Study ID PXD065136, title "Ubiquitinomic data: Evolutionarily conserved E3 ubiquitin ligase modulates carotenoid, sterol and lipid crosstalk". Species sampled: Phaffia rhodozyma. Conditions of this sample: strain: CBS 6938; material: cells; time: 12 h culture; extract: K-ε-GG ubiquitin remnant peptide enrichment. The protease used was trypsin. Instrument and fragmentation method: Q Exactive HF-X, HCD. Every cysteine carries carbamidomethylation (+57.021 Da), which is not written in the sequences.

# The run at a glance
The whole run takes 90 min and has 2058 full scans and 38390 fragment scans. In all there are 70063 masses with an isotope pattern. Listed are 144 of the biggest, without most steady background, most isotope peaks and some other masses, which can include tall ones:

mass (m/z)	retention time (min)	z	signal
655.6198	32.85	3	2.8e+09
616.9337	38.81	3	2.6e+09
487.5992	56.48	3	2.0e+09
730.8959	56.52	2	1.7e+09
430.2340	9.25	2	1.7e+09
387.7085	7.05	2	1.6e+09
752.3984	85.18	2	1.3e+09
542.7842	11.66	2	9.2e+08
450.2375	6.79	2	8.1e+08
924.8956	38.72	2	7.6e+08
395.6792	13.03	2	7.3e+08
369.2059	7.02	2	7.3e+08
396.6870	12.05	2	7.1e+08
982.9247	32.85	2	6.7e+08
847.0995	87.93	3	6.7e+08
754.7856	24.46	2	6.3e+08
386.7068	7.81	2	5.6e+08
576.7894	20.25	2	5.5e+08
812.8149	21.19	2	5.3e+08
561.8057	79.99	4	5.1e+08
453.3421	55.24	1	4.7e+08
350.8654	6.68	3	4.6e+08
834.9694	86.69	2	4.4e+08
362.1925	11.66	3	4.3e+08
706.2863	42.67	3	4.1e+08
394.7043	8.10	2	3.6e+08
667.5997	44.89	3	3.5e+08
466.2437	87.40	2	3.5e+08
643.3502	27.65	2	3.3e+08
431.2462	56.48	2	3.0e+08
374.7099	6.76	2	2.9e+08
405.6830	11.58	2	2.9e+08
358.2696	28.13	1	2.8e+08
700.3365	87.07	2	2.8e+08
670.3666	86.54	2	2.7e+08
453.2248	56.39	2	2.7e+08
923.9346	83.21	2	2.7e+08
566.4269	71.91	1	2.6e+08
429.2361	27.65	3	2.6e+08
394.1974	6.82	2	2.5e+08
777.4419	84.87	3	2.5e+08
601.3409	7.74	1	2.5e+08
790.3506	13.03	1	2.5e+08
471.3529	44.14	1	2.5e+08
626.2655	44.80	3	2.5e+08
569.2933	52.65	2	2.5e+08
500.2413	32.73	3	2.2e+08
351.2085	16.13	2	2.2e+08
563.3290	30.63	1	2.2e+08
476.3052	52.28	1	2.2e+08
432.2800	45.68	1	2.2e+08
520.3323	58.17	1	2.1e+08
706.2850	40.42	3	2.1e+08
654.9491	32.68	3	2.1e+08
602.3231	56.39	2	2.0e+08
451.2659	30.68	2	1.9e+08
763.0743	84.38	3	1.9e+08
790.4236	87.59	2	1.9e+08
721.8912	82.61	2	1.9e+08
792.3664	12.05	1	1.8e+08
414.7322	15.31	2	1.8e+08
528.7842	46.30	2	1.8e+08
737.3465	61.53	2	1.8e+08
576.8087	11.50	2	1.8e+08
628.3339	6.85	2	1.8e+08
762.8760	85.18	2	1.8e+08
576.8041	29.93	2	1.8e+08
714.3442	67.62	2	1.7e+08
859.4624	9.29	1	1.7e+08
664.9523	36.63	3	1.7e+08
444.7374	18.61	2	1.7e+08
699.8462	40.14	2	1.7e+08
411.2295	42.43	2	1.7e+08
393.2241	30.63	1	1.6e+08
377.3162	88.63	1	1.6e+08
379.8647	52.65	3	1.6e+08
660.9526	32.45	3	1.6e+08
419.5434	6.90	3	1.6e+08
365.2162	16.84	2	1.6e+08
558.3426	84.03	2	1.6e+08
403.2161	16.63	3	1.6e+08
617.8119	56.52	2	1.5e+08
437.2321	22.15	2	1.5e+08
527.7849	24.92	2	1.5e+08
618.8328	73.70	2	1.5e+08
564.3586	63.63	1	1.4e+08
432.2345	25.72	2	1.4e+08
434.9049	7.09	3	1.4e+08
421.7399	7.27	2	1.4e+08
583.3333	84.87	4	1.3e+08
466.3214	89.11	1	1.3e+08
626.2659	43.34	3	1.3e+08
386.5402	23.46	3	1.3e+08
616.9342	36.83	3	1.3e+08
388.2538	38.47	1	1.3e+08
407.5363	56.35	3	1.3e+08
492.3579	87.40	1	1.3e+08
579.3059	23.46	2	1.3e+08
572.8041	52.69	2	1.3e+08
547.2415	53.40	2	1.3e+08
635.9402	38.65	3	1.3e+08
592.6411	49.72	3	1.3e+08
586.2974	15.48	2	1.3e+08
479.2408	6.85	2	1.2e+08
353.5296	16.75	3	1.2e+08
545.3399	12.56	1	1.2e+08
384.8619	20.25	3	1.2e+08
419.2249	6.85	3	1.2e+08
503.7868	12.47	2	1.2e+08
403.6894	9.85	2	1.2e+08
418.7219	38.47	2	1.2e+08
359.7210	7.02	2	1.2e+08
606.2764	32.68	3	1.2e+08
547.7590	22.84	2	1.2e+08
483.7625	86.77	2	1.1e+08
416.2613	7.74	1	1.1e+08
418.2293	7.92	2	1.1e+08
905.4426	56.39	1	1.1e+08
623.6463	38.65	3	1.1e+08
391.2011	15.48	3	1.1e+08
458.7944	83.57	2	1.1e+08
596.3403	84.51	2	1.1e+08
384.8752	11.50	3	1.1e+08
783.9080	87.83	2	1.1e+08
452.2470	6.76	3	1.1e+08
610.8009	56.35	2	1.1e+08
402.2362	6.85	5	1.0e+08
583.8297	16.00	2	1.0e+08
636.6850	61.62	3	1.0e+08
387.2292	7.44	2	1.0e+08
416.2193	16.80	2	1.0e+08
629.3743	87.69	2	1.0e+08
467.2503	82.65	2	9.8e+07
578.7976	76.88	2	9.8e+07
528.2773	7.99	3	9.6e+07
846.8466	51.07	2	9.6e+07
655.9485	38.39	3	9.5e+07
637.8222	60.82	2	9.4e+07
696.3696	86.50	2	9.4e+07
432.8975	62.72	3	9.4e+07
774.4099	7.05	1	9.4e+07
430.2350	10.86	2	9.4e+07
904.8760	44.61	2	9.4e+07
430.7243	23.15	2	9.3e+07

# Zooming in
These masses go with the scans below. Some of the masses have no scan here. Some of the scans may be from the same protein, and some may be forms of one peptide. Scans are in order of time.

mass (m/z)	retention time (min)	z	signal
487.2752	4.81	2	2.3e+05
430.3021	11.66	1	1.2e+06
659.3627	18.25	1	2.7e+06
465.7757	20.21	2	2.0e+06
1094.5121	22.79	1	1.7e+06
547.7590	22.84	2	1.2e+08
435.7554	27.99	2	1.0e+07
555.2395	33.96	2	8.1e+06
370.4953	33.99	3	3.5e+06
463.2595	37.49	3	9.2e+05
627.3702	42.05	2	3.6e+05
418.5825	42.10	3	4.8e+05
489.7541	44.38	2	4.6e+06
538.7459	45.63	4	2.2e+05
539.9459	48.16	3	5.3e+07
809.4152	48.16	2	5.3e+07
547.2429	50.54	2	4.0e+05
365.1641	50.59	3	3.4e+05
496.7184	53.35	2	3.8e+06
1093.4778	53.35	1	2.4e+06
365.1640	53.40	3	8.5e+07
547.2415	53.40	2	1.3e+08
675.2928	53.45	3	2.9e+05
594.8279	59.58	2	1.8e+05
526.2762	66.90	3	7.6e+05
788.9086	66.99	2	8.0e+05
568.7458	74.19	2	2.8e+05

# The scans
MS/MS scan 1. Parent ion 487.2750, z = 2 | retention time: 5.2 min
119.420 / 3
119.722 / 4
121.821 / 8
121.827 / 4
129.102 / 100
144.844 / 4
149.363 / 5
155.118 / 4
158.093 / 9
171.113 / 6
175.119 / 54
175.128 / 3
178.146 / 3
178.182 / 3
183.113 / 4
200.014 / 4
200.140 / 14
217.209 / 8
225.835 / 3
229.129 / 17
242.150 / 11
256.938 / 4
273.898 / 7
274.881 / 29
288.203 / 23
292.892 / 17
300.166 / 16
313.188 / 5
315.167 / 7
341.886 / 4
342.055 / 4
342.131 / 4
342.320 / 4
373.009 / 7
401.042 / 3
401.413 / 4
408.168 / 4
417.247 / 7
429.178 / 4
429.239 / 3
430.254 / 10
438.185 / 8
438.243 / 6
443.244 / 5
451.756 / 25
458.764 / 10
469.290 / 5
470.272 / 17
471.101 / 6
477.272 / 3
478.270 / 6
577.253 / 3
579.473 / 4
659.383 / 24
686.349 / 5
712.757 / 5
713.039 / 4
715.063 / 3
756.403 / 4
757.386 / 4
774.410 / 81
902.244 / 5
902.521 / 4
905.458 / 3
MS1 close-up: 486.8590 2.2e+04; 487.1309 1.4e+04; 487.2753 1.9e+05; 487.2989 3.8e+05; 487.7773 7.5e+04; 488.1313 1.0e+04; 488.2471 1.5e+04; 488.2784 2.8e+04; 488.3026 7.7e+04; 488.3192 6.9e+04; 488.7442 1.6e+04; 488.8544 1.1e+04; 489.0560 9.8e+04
Best candidate: AKDK(gg)ELR, very strong, 99%
Protein: 40s ribosomal protein s20 (A0A0F7SJL9, Phaffia rhodozyma)
Peak labels:
175.119,y_1
288.203,y_2
417.247,y_3
659.383,y_4
774.410,y_5
451.756,y_6++
200.140,b_2
315.167,b_3
686.349,b_5
158.093,y_1-NH3
756.403,y_5-H2O
757.386,y_5-NH3
443.244,y_6-NH3++
183.113,b_2-NH3
478.270,prec-H2O++

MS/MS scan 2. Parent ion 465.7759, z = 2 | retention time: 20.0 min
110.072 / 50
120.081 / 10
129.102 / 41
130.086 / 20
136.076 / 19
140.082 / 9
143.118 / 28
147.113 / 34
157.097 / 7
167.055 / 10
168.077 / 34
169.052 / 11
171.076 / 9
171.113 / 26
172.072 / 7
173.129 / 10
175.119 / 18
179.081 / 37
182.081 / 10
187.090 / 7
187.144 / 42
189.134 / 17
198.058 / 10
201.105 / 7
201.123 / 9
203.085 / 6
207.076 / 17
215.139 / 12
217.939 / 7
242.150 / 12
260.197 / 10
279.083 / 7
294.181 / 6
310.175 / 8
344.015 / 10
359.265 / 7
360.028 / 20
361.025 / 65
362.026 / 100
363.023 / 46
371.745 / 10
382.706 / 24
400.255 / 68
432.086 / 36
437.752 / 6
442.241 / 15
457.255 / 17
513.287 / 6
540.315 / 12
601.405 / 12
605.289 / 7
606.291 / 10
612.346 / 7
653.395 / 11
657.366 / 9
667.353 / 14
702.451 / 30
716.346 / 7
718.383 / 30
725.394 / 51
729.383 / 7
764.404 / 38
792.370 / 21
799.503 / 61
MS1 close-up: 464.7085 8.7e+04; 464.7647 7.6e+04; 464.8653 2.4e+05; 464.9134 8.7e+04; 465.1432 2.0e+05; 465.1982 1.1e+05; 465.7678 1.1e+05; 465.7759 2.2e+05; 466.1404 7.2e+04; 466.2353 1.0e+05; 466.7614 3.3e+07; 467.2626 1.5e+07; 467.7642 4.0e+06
Best candidate: MPTK(gg)VLK, very strong, 99%
Protein: 40s ribosomal protein s20 (A0A0F7SJL9, Phaffia rhodozyma)
Peak labels:
147.113,y_1
260.197,y_2
359.265,y_3
601.405,y_4
702.451,y_5
799.503,y_6
400.255,y_6++
129.102,y_1-H2O
130.086,y_1-NH3
201.105,a_2
540.315,PTK(gg)V internal
653.395,PTK(gg)VL internal

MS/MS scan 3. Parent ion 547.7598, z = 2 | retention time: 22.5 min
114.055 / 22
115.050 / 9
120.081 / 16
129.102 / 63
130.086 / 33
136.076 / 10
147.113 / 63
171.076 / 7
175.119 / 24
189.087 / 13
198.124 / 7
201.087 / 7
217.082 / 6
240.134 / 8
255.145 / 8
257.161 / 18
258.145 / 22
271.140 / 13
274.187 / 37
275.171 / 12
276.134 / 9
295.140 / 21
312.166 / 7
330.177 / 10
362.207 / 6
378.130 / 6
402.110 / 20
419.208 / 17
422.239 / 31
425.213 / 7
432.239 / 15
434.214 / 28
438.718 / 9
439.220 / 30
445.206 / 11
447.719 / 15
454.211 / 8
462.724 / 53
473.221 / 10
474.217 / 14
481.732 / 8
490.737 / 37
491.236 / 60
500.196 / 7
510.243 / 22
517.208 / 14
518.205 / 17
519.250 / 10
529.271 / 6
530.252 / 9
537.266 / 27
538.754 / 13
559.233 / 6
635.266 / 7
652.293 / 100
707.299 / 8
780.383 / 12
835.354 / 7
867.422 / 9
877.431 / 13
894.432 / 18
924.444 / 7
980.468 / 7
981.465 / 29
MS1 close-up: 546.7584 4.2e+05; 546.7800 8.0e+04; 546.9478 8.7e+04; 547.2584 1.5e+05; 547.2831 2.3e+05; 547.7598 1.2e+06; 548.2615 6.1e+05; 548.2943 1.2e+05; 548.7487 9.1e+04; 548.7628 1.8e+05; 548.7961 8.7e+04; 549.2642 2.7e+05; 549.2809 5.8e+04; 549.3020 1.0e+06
Best candidate: (ac)-ASK(gg)DDFQK, very strong, 99%
Protein: 40s ribosomal protein s20 (A0A0F7SJL9, Phaffia rhodozyma)
Peak labels:
147.113,y_1
275.171,y_2
422.239,y_3
537.266,y_4
652.293,y_5
894.432,y_6
447.719,y_6++
981.465,y_7
491.236,y_7++
114.055,b_1
201.087,b_2
129.102,y_1-H2O
130.086,y_1-NH3
257.161,y_2-H2O
258.145,y_2-NH3
635.266,y_5-NH3
438.718,y_6-H2O++
425.213,b_3-H2O
538.754,prec-H2O++
276.134,FQ internal
312.166,SK(gg)-H2O internal
330.177,SK(gg) internal
378.130,DDF internal
445.206,SK(gg)D internal
120.081,imm. F

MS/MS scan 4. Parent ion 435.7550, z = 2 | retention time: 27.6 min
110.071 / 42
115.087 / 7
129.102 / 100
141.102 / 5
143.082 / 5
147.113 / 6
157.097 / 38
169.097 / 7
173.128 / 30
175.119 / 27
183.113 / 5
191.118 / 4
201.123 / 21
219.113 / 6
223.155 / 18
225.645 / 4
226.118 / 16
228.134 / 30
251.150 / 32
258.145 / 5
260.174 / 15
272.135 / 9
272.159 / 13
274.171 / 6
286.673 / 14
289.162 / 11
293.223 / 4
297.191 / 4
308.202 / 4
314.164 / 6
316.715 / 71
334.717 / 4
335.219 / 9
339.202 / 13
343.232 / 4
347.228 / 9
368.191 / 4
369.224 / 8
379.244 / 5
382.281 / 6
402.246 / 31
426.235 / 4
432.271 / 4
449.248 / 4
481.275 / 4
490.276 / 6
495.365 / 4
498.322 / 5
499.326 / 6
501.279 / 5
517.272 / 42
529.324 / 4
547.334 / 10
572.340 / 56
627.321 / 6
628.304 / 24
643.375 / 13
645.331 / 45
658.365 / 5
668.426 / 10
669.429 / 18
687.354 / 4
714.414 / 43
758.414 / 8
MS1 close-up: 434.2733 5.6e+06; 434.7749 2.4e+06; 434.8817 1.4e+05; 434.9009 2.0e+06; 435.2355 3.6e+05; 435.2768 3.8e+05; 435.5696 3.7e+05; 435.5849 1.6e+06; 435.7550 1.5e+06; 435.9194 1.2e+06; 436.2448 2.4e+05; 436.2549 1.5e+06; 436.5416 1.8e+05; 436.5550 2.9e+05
Best candidate: GVAAPQLSK, very strong, 99%
Protein: 40s ribosomal protein s20 (A0A0F7SJL9, Phaffia rhodozyma)
Peak labels:
147.113,y_1
347.228,y_3
572.340,y_5
286.673,y_5++
643.375,y_6
714.414,y_7
157.097,b_2
228.134,b_3
129.102,a_2
339.202,PQL internal
368.191,AAPQ internal
426.235,PQLS internal
Probable second peptide in the scan: HLKPAIQDINR (3+, m/z 435.59): y_1 175.119, b_2 251.150, y_2 289.162, b_3 379.244, y_3 402.246, y_4 517.272, b_5 547.334, y_5 645.331, y_6 758.414

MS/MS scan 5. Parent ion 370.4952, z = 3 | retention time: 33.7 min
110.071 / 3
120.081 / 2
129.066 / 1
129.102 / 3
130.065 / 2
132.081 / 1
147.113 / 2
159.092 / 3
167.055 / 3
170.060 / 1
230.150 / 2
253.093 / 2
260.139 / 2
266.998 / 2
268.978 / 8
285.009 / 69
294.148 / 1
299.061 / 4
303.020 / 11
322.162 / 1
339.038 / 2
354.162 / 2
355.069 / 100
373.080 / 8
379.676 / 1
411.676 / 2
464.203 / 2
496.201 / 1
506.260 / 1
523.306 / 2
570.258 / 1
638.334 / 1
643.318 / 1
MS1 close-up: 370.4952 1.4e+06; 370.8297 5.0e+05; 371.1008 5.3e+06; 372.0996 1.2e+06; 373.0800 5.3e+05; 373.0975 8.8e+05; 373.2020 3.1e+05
Best candidate: TWDHFEM(ox)K, strong, 90%
Protein: 40s ribosomal protein s20 (A0A0F7SJL9, Phaffia rhodozyma)
Peak labels:
147.113,y_1
294.148,y_2
570.258,y_4
354.162,y_5++
411.676,y_6++
129.102,y_1-H2O
230.150,y_2-CH4SO
506.260,y_4-CH4SO
643.318,y_5-CH4SO
322.162,y_5-CH4SO++
379.676,y_6-CH4SO++
496.201,y_7-NH3++
260.139,a_2
110.071,imm. H
120.081,imm. F
159.092,imm. W

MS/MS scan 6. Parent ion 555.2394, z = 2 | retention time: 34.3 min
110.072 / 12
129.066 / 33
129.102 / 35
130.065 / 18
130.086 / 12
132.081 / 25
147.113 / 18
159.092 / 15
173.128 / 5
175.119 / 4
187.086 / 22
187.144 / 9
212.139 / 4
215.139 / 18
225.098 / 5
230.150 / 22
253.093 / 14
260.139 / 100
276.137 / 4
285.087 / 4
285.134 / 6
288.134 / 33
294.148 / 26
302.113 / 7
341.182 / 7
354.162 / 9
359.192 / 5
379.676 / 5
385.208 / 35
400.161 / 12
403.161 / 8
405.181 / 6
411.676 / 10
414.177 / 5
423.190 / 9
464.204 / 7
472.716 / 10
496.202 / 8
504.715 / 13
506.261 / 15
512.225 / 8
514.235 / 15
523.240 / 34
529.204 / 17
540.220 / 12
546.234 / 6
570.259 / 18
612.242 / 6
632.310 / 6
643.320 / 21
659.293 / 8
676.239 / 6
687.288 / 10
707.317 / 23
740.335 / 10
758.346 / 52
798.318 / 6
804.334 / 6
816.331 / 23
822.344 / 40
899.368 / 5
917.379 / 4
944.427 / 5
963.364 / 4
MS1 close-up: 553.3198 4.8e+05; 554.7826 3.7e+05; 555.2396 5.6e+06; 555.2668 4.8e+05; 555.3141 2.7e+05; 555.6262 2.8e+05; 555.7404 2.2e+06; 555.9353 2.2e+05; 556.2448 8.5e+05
Same neutral mass as scan 5, at another charge. The peaks in common include that scan's y_1, y_2, y_4, y_5++ and y_6++.
Best candidate: TWDHFEM(ox)K, very strong, 99%
Protein: 40s ribosomal protein s20 (A0A0F7SJL9, Phaffia rhodozyma)
Peak labels:
147.113,y_1
294.148,y_2
423.190,y_3
570.259,y_4
707.317,y_5
354.162,y_5++
822.344,y_6
411.676,y_6++
504.715,y_7++
288.134,b_2
403.161,b_3
540.220,b_4
687.288,b_5
816.331,b_6
963.364,b_7
129.102,y_1-H2O
130.086,y_1-NH3
230.150,y_2-CH4SO
276.137,y_2-H2O
359.192,y_3-CH4SO
405.181,y_3-H2O
506.261,y_4-CH4SO
643.320,y_5-CH4SO
758.346,y_6-CH4SO
804.334,y_6-H2O
379.676,y_6-CH4SO++
944.427,y_7-CH4SO
472.716,y_7-CH4SO++
496.202,y_7-NH3++
798.318,b_6-H2O
899.368,b_7-CH4SO
260.139,a_2
512.225,a_4
659.293,a_5
523.240,prec-CH4SO++
546.234,prec-H2O++
225.098,DH-CO internal
253.093,DH internal
285.134,HF internal
302.113,WD internal
400.161,DHF internal
414.177,HFE internal
529.204,DHFE internal
110.072,imm. H
159.092,imm. W

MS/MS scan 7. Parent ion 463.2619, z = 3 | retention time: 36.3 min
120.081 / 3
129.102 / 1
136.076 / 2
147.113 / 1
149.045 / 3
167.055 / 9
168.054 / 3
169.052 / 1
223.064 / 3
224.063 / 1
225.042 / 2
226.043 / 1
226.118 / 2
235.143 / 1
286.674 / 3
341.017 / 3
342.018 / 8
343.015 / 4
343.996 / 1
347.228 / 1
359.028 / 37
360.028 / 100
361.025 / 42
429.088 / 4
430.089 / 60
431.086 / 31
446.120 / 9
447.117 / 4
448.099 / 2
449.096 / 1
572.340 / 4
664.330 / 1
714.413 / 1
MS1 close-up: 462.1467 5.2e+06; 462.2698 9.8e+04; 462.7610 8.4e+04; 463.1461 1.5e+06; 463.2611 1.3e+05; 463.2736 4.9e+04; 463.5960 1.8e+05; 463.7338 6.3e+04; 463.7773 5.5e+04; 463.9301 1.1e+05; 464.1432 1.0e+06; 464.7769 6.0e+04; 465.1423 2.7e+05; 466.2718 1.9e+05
Against scan 4, the neutral mass is about 517.27 Da heavier. Shared peaks include scan 4's y_1, y_3, y_5, y_5++ and y_7.
Best candidate: FQK(gg)GVAAPQLSK, weak, 55%
Protein: 40s ribosomal protein s20 (A0A0F7SJL9, Phaffia rhodozyma), if the peptide is right
Peak labels:
147.113,y_1
347.228,y_3
572.340,y_5
286.674,y_5++
714.413,y_7
129.102,y_1-H2O
120.081,imm. F

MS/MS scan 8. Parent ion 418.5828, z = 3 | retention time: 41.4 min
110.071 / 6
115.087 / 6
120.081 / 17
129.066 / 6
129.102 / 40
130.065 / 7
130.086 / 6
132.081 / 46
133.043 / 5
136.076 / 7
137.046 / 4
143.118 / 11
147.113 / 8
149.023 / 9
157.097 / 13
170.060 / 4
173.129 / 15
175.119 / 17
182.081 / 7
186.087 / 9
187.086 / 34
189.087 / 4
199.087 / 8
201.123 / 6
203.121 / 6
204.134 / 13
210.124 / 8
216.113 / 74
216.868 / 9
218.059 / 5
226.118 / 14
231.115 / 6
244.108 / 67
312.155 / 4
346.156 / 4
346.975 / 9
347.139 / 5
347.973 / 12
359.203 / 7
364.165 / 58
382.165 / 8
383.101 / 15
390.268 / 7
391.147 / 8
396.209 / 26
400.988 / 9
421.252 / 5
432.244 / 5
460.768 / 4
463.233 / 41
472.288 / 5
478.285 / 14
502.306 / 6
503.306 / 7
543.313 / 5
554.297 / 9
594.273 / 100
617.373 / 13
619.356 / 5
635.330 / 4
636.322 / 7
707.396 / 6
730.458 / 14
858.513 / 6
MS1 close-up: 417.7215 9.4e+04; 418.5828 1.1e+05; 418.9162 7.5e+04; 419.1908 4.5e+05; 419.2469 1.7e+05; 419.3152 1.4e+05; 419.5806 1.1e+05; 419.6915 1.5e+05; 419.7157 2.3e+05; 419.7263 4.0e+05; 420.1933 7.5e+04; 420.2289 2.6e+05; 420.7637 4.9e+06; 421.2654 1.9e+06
Compared with scan 4, this peptide measures about 383.23 Da heavier. The peaks in common include that scan's b_2. Moved by the same mass, divided by the ion's charge: that scan's y_3 to 730.458 (y_5 here), y_5++ to 478.285 (y_7++ here).
Best candidate: GVAAPQLSK(gg)IR, strong, 90%
Protein: 40s ribosomal protein s20 (A0A0F7SJL9, Phaffia rhodozyma)
Peak labels:
175.119,y_1
617.373,y_4
730.458,y_5
858.513,y_6
478.285,y_7++
157.097,b_2
421.252,y_6-NH3++
210.124,b_3-H2O
619.356,b_7-H2O
129.102,a_2

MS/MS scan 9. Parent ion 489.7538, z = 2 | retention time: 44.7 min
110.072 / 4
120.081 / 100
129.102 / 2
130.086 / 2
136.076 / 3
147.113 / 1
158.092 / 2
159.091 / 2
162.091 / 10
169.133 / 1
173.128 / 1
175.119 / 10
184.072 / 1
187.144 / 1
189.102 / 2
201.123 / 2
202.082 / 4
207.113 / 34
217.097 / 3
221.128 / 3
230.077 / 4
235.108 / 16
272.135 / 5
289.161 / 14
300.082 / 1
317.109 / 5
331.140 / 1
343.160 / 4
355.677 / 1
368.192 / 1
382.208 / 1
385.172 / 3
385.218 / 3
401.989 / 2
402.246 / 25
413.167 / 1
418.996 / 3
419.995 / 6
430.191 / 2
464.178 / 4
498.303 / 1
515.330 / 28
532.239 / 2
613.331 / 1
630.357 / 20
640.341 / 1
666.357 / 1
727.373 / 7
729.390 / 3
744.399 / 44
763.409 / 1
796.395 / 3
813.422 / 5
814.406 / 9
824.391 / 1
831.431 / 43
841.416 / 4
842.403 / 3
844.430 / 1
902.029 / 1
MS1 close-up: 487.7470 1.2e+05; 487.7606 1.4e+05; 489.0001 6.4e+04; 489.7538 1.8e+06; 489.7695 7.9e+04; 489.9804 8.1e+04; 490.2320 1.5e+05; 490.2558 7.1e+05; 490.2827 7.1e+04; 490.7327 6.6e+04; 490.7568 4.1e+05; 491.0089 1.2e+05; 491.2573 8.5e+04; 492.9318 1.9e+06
Best candidate: FSNDLINR, very strong, 99%
Protein: 40s ribosomal protein s20 (A0A0F7SJL9, Phaffia rhodozyma)
Peak labels:
175.119,y_1
289.161,y_2
402.246,y_3
515.330,y_4
630.357,y_5
744.399,y_6
831.431,y_7
235.108,b_2
464.178,b_4
158.092,y_1-NH3
272.135,y_2-NH3
385.218,y_3-NH3
498.303,y_4-NH3
613.331,y_5-NH3
727.373,y_6-NH3
813.422,y_7-H2O
814.406,y_7-NH3
217.097,b_2-H2O
331.140,b_3-H2O
207.113,a_2
184.072,SN-H2O internal
202.082,SN internal
230.077,ND internal
317.109,SND internal
343.160,NDL internal
430.191,SNDL internal
120.081,imm. F

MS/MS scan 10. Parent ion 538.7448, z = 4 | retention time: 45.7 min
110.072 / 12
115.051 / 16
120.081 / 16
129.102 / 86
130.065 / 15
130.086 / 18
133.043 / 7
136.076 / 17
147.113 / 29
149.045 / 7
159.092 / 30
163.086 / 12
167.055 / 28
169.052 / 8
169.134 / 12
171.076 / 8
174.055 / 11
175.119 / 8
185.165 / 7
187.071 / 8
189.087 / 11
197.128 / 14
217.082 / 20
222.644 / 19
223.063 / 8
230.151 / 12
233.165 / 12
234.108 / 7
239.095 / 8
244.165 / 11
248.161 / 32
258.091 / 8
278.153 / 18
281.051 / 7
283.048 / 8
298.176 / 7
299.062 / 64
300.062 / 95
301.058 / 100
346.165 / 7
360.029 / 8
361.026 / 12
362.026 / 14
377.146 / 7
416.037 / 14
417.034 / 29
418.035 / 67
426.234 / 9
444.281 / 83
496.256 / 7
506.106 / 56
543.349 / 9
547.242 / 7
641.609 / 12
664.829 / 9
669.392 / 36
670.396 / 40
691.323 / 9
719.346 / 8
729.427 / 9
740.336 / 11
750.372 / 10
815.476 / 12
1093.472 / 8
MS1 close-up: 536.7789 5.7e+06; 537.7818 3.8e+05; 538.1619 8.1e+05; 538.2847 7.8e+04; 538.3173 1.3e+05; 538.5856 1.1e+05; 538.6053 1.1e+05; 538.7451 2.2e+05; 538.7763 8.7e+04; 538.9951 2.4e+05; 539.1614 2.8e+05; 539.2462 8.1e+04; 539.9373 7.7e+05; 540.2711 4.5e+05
Best candidate: KTPCGEGSK(gg)TWDHFEMK, moderate, 80% / K(gg)TPCGEGSKTWDHFEMK, very weak, 10%
Protein: 40s ribosomal protein s20 (A0A0F7SJL9, Phaffia rhodozyma)
Peak labels for the leading candidate:
147.113,y_1
278.153,y_2
691.323,y_5
346.165,y_5++
1093.472,y_8
547.242,y_8++
740.336,y_11++
641.609,y_15+++
230.151,b_2
129.102,y_1-H2O
130.086,y_1-NH3
110.072,imm. H
120.081,imm. F
133.043,imm. C(cam)
159.092,imm. W

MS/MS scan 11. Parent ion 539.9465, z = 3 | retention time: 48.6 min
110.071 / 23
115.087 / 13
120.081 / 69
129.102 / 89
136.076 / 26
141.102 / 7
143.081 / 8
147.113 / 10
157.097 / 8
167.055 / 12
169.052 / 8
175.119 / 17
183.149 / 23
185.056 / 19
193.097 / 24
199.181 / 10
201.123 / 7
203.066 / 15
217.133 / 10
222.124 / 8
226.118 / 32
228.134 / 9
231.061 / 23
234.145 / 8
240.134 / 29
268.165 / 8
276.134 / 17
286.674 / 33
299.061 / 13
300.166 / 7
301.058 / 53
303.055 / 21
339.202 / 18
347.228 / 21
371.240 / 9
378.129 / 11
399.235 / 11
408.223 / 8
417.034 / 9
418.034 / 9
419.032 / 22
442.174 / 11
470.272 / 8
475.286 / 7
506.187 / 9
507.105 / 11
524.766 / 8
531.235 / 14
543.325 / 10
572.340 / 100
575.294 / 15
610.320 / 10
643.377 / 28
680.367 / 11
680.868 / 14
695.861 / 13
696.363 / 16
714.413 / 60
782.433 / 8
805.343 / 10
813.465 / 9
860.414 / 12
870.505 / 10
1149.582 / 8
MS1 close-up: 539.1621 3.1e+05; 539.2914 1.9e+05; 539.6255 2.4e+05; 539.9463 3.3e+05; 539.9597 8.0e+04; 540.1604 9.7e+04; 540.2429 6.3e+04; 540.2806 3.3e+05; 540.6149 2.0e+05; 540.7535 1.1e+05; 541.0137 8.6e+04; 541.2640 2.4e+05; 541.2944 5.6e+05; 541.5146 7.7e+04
Compared with scan 4, this peptide measures about 747.32 Da heavier. Recurring here: scan 4's y_1, y_3, y_5, y_5++, y_6 and y_7.
Best candidate: DDFQK(gg)GVAAPQLSK, very strong, 99%
Protein: 40s ribosomal protein s20 (A0A0F7SJL9, Phaffia rhodozyma)
Peak labels:
147.113,y_1
234.145,y_2
347.228,y_3
475.286,y_4
572.340,y_5
286.674,y_5++
643.377,y_6
714.413,y_7
870.505,y_9
231.061,b_2
378.129,b_3
506.187,b_4
805.343,b_6
129.102,y_1-H2O
203.066,a_2
228.134,GVA internal
240.134,AAP internal
339.202,PQL internal
399.235,K(gg)GV internal
470.272,K(gg)GVA internal
575.294,FQK(gg)G internal
120.081,imm. F

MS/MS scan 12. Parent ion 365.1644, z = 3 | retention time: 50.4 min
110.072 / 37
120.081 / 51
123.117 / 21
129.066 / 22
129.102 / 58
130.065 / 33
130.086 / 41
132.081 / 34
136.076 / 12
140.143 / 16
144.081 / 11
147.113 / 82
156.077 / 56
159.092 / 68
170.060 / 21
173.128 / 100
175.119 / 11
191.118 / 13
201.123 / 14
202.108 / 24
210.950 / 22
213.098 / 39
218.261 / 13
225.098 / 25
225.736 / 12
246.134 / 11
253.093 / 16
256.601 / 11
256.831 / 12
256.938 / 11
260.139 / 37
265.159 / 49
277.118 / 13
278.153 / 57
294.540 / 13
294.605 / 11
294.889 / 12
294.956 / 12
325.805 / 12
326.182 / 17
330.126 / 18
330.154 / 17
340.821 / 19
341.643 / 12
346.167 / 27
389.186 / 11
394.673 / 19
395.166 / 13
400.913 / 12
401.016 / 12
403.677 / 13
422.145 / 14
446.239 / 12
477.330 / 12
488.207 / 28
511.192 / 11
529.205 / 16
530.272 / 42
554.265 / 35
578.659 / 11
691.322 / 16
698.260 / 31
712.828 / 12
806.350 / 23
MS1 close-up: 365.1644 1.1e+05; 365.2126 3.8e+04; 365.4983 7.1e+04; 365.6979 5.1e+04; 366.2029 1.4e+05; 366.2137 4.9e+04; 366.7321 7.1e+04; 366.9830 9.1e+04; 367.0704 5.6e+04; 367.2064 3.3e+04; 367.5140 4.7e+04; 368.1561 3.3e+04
Compared with scan 5, this peptide measures about 15.99 Da lighter. The peaks in common include that scan's y_1. Shifted by that mass, divided by the ion's charge: that scan's y_2 to 278.153, y_4 to 554.265, y_5++ to 346.167, y_6++ to 403.677.
Best candidate: TWDHFEMK, very strong, 99%
Protein: 40s ribosomal protein s20 (A0A0F7SJL9, Phaffia rhodozyma)
Peak labels:
147.113,y_1
278.153,y_2
554.265,y_4
691.322,y_5
346.167,y_5++
806.350,y_6
403.677,y_6++
129.102,y_1-H2O
130.086,y_1-NH3
389.186,y_3-H2O
394.673,y_6-H2O++
395.166,y_6-NH3++
488.207,y_7-NH3++
260.139,a_2
529.205,DHFE internal
110.072,imm. H
120.081,imm. F
159.092,imm. W

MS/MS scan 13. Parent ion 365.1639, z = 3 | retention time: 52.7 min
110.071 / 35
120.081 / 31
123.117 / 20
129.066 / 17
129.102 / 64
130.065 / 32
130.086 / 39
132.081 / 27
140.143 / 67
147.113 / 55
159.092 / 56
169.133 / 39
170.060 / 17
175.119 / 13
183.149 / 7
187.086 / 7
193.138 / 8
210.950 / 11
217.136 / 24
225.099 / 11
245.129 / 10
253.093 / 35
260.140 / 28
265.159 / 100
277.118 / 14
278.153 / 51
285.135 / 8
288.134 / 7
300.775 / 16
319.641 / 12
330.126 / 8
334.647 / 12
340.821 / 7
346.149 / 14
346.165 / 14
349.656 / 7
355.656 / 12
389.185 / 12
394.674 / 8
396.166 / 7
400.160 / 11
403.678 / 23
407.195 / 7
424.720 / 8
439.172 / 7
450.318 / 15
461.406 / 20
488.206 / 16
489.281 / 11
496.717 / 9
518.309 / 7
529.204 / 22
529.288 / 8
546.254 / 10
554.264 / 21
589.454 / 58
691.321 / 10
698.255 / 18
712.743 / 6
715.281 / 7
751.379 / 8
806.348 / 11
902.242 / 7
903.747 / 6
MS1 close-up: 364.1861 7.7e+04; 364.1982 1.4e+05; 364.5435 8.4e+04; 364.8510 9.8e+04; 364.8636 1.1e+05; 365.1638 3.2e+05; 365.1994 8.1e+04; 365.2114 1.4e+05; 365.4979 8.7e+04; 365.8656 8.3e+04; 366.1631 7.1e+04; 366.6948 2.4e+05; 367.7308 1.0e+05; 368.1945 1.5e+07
The same precursor as scan 12, but 2 min later. Recurring here: that scan's y_1, y_2, y_4, y_5, y_5++, y_6 and y_6++.
Best candidate: TWDHFEMK, very strong, 99%
Protein: 40s ribosomal protein s20 (A0A0F7SJL9, Phaffia rhodozyma)
Peak labels:
147.113,y_1
278.153,y_2
407.195,y_3
554.264,y_4
691.321,y_5
346.165,y_5++
806.348,y_6
403.678,y_6++
496.717,y_7++
288.134,b_2
129.102,y_1-H2O
130.086,y_1-NH3
389.185,y_3-H2O
394.674,y_6-H2O++
488.206,y_7-NH3++
260.140,a_2
400.160,DHF internal
439.172,WDH internal
529.204,DHFE internal
110.071,imm. H
120.081,imm. F
159.092,imm. W

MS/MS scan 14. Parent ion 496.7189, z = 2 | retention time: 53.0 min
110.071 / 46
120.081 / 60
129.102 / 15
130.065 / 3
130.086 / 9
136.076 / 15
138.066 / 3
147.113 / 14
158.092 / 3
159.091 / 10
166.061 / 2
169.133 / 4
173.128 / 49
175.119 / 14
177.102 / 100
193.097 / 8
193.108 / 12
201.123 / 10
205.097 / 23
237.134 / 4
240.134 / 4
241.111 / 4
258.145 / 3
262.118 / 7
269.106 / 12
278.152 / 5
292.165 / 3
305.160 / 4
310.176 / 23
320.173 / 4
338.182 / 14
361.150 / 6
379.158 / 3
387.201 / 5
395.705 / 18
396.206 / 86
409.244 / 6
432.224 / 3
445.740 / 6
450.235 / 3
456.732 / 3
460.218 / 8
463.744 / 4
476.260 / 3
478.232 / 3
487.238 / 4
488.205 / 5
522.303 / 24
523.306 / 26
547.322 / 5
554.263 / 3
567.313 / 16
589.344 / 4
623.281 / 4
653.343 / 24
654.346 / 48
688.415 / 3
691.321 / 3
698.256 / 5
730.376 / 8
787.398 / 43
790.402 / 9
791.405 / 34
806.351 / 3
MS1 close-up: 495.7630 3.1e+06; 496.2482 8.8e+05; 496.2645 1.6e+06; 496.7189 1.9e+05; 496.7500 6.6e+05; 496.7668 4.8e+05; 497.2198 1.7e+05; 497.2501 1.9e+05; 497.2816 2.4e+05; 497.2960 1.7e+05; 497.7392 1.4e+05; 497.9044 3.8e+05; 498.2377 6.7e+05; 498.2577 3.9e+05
Relative to scan 13, this peptide measures about 101.05 Da lighter. Recurring here: scan 13's y_1, y_2, y_4, y_5 and y_6.
Best candidate: WDHFEMK, strong, 85%
Protein: 40s ribosomal protein s20 (A0A0F7SJL9, Phaffia rhodozyma)
Peak labels:
147.113,y_1
278.152,y_2
554.263,y_4
691.321,y_5
806.351,y_6
129.102,y_1-H2O
130.086,y_1-NH3
488.205,prec-NH3++
110.071,imm. H
120.081,imm. F
159.091,imm. W

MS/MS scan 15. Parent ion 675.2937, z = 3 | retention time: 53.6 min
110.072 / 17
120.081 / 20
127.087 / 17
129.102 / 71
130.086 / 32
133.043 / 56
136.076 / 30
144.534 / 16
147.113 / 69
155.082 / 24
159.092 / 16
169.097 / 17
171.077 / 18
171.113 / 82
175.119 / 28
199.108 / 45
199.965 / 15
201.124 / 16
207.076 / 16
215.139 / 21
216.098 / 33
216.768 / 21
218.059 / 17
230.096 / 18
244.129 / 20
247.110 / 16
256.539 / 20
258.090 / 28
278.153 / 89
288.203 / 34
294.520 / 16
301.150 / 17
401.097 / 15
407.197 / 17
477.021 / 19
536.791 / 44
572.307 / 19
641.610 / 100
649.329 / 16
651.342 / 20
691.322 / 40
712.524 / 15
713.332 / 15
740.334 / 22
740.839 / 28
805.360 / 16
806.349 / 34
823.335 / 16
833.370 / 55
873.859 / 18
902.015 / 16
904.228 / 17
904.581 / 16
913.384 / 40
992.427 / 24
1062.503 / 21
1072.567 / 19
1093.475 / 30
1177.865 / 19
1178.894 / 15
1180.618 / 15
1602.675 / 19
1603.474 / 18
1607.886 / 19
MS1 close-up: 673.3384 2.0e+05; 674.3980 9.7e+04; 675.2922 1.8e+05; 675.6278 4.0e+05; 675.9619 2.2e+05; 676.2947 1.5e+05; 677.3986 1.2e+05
Compared with scan 12, the neutral mass is about 930.39 Da heavier. Recurring here: that scan's y_1, y_2, y_5 and y_6.
Best candidate: TPCGEGSK(gg)TWDHFEMK, very strong, 99%
Protein: 40s ribosomal protein s20 (A0A0F7SJL9, Phaffia rhodozyma)
Peak labels:
147.113,y_1
278.153,y_2
407.197,y_3
691.322,y_5
806.349,y_6
992.427,y_7
1093.475,y_8
740.334,y_11++
833.370,y_13++
913.384,y_14++
641.610,y_15+++
199.108,b_2
873.859,b_14++
129.102,y_1-H2O
130.086,y_1-NH3
171.113,a_2
110.072,imm. H
120.081,imm. F
133.043,imm. C(cam)
159.092,imm. W
740.839,y_11++ isotope

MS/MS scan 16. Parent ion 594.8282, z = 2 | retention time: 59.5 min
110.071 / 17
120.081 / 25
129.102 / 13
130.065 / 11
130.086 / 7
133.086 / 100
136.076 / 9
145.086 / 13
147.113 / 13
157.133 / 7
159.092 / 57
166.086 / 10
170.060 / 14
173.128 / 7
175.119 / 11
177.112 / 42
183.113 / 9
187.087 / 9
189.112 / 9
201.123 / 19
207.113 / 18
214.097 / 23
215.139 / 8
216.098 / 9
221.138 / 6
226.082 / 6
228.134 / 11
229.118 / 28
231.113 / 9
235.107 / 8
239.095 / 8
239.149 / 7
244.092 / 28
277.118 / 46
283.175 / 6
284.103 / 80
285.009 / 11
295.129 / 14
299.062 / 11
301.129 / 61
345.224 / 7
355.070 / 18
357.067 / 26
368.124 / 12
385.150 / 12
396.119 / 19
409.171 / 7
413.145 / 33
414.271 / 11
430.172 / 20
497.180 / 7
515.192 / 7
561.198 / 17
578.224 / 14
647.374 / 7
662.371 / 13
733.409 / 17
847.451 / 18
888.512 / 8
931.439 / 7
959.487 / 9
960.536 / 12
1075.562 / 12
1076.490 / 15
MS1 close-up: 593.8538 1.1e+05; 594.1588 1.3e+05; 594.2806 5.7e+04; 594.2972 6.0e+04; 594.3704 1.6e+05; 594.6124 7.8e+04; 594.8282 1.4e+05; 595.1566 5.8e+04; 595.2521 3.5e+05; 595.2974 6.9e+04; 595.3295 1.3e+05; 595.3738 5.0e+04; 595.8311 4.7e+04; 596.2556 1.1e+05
Best candidate: IDLNASSEIVK, strong, 90%
Protein: 40s ribosomal protein s20 (A0A0F7SJL9, Phaffia rhodozyma)
Peak labels:
147.113,y_1
662.371,y_6
733.409,y_7
847.451,y_8
960.536,y_9
1075.562,y_10
229.118,b_2
129.102,y_1-H2O
130.086,y_1-NH3
201.123,a_2

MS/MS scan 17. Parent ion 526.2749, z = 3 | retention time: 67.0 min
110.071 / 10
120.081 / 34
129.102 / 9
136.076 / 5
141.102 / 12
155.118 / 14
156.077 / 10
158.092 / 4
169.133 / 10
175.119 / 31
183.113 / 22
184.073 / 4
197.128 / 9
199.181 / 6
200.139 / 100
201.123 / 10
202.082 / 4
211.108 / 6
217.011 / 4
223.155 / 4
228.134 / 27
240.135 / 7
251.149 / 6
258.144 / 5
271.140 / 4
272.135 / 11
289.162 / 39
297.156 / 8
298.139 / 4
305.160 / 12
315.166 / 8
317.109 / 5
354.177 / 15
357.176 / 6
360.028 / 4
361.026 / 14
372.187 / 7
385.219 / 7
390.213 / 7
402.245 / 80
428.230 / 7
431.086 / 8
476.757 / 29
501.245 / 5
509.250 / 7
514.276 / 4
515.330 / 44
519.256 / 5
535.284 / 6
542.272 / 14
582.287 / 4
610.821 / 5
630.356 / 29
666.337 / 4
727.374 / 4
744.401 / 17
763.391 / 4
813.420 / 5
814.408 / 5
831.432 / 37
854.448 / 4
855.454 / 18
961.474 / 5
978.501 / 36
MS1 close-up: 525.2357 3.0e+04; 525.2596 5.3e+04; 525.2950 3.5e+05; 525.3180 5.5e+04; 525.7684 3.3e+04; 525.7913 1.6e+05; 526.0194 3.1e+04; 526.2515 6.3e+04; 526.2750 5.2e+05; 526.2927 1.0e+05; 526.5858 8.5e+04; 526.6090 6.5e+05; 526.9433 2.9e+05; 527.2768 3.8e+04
Relative to scan 9, this peptide measures about 598.31 Da heavier. Shared peaks include scan 9's y_1, y_2, y_3, y_4, y_5, y_6 and y_7.
Best candidate: NLEK(gg)FSNDLINR, very strong, 99%
Protein: 40s ribosomal protein s20 (A0A0F7SJL9, Phaffia rhodozyma)
Peak labels:
175.119,y_1
289.162,y_2
402.245,y_3
515.330,y_4
630.356,y_5
744.401,y_6
831.432,y_7
978.501,y_8
610.821,y_9++
228.134,b_2
357.176,b_3
158.092,y_1-NH3
272.135,y_2-NH3
385.219,y_3-NH3
727.374,y_6-NH3
813.420,y_7-H2O
814.408,y_7-NH3
961.474,y_8-NH3
666.337,y_10-H2O++
211.108,b_2-NH3
582.287,b_4-NH3
200.139,a_2
184.073,SN-H2O internal
202.082,SN internal
317.109,SND internal
354.177,EK(gg)-H2O internal
372.187,EK(gg) internal
390.213,K(gg)F internal
501.245,EK(gg)F-H2O internal
519.256,EK(gg)F internal
120.081,imm. F

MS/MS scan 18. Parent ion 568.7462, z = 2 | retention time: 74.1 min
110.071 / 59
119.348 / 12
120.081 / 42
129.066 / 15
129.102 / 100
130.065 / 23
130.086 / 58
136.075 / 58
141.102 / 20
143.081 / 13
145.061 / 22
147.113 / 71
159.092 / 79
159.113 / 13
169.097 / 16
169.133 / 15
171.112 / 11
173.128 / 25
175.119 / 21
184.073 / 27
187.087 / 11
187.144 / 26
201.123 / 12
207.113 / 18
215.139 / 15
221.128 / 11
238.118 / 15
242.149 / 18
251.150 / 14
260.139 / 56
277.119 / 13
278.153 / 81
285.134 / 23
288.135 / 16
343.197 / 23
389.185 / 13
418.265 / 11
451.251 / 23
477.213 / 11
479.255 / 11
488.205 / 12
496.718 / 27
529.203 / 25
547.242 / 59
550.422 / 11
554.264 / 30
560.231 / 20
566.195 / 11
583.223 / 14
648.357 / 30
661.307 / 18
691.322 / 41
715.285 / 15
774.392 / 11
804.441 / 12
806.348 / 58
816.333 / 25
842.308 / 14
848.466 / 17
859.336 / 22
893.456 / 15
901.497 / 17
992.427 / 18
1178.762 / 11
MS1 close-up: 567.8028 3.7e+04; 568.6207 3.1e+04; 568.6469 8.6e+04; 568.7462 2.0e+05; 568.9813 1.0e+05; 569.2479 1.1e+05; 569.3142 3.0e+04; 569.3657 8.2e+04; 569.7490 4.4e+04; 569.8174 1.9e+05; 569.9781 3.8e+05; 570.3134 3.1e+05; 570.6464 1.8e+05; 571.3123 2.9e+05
Compared with scan 12, this peptide measures about 43.01 Da heavier. The peaks in common include scan 12's y_1, y_2, y_4, y_5 and y_6.
Best candidate: (carb)-TWDHFEMK, strong, 90%
Protein: 40s ribosomal protein s20 (A0A0F7SJL9, Phaffia rhodozyma)
Peak labels:
147.113,y_1
278.153,y_2
554.264,y_4
691.322,y_5
806.348,y_6
992.427,y_7
496.718,y_7++
145.061,b_1
583.223,b_4
859.336,b_6
129.102,y_1-H2O
130.086,y_1-NH3
389.185,y_3-H2O
488.205,y_7-NH3++
560.231,prec-NH3++
277.119,FE internal
285.134,HF internal
529.203,DHFE internal
110.071,imm. H
120.081,imm. F
159.092,imm. W

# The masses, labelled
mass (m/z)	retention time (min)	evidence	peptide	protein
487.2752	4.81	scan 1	AKDK(gg)ELR	40s ribosomal protein s20 (A0A0F7SJL9)
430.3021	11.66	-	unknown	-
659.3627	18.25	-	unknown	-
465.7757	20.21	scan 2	MPTK(gg)VLK	40s ribosomal protein s20 (A0A0F7SJL9)
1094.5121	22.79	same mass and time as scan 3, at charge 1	(ac)-ASK(gg)DDFQK	40s ribosomal protein s20 (A0A0F7SJL9)
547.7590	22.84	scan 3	(ac)-ASK(gg)DDFQK	40s ribosomal protein s20 (A0A0F7SJL9)
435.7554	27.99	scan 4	GVAAPQLSK	40s ribosomal protein s20 (A0A0F7SJL9)
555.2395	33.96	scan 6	TWDHFEM(ox)K	40s ribosomal protein s20 (A0A0F7SJL9)
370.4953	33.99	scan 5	TWDHFEM(ox)K	40s ribosomal protein s20 (A0A0F7SJL9)
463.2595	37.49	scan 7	FQK(gg)GVAAPQLSK (uncertain)	40s ribosomal protein s20 (A0A0F7SJL9), if the peptide is right
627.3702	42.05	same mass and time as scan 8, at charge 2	GVAAPQLSK(gg)IR	40s ribosomal protein s20 (A0A0F7SJL9)
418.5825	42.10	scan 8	GVAAPQLSK(gg)IR	40s ribosomal protein s20 (A0A0F7SJL9)
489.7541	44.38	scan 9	FSNDLINR	40s ribosomal protein s20 (A0A0F7SJL9)
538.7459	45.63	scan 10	KTPCGEGSK(gg)TWDHFEMK (site uncertain)	40s ribosomal protein s20 (A0A0F7SJL9)
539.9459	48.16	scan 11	DDFQK(gg)GVAAPQLSK	40s ribosomal protein s20 (A0A0F7SJL9)
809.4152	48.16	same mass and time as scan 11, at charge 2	DDFQK(gg)GVAAPQLSK	40s ribosomal protein s20 (A0A0F7SJL9)
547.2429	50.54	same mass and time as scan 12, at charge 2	TWDHFEMK	40s ribosomal protein s20 (A0A0F7SJL9)
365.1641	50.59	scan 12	TWDHFEMK	40s ribosomal protein s20 (A0A0F7SJL9)
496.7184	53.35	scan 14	WDHFEMK	40s ribosomal protein s20 (A0A0F7SJL9)
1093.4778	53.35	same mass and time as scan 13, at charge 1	TWDHFEMK	40s ribosomal protein s20 (A0A0F7SJL9)
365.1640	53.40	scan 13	TWDHFEMK	40s ribosomal protein s20 (A0A0F7SJL9)
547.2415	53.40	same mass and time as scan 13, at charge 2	TWDHFEMK	40s ribosomal protein s20 (A0A0F7SJL9)
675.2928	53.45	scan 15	TPCGEGSK(gg)TWDHFEMK	40s ribosomal protein s20 (A0A0F7SJL9)
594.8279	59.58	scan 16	IDLNASSEIVK	40s ribosomal protein s20 (A0A0F7SJL9)
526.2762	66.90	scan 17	NLEK(gg)FSNDLINR	40s ribosomal protein s20 (A0A0F7SJL9)
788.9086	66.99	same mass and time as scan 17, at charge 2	NLEK(gg)FSNDLINR	40s ribosomal protein s20 (A0A0F7SJL9)
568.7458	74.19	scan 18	(carb)-TWDHFEMK	40s ribosomal protein s20 (A0A0F7SJL9)

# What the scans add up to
- Scans 1, 2, 3, 4, 5, 6, 8, 9, 10, 11, 12, 13, 14, 15, 16, 17 and 18: 13 peptides of 40s ribosomal protein s20 (A0A0F7SJL9, Phaffia rhodozyma). These scans cover residues 2-20, 30-48, 55-61, 66-82 and 88-98 of its 118 residues. Scan 7 may belong here too.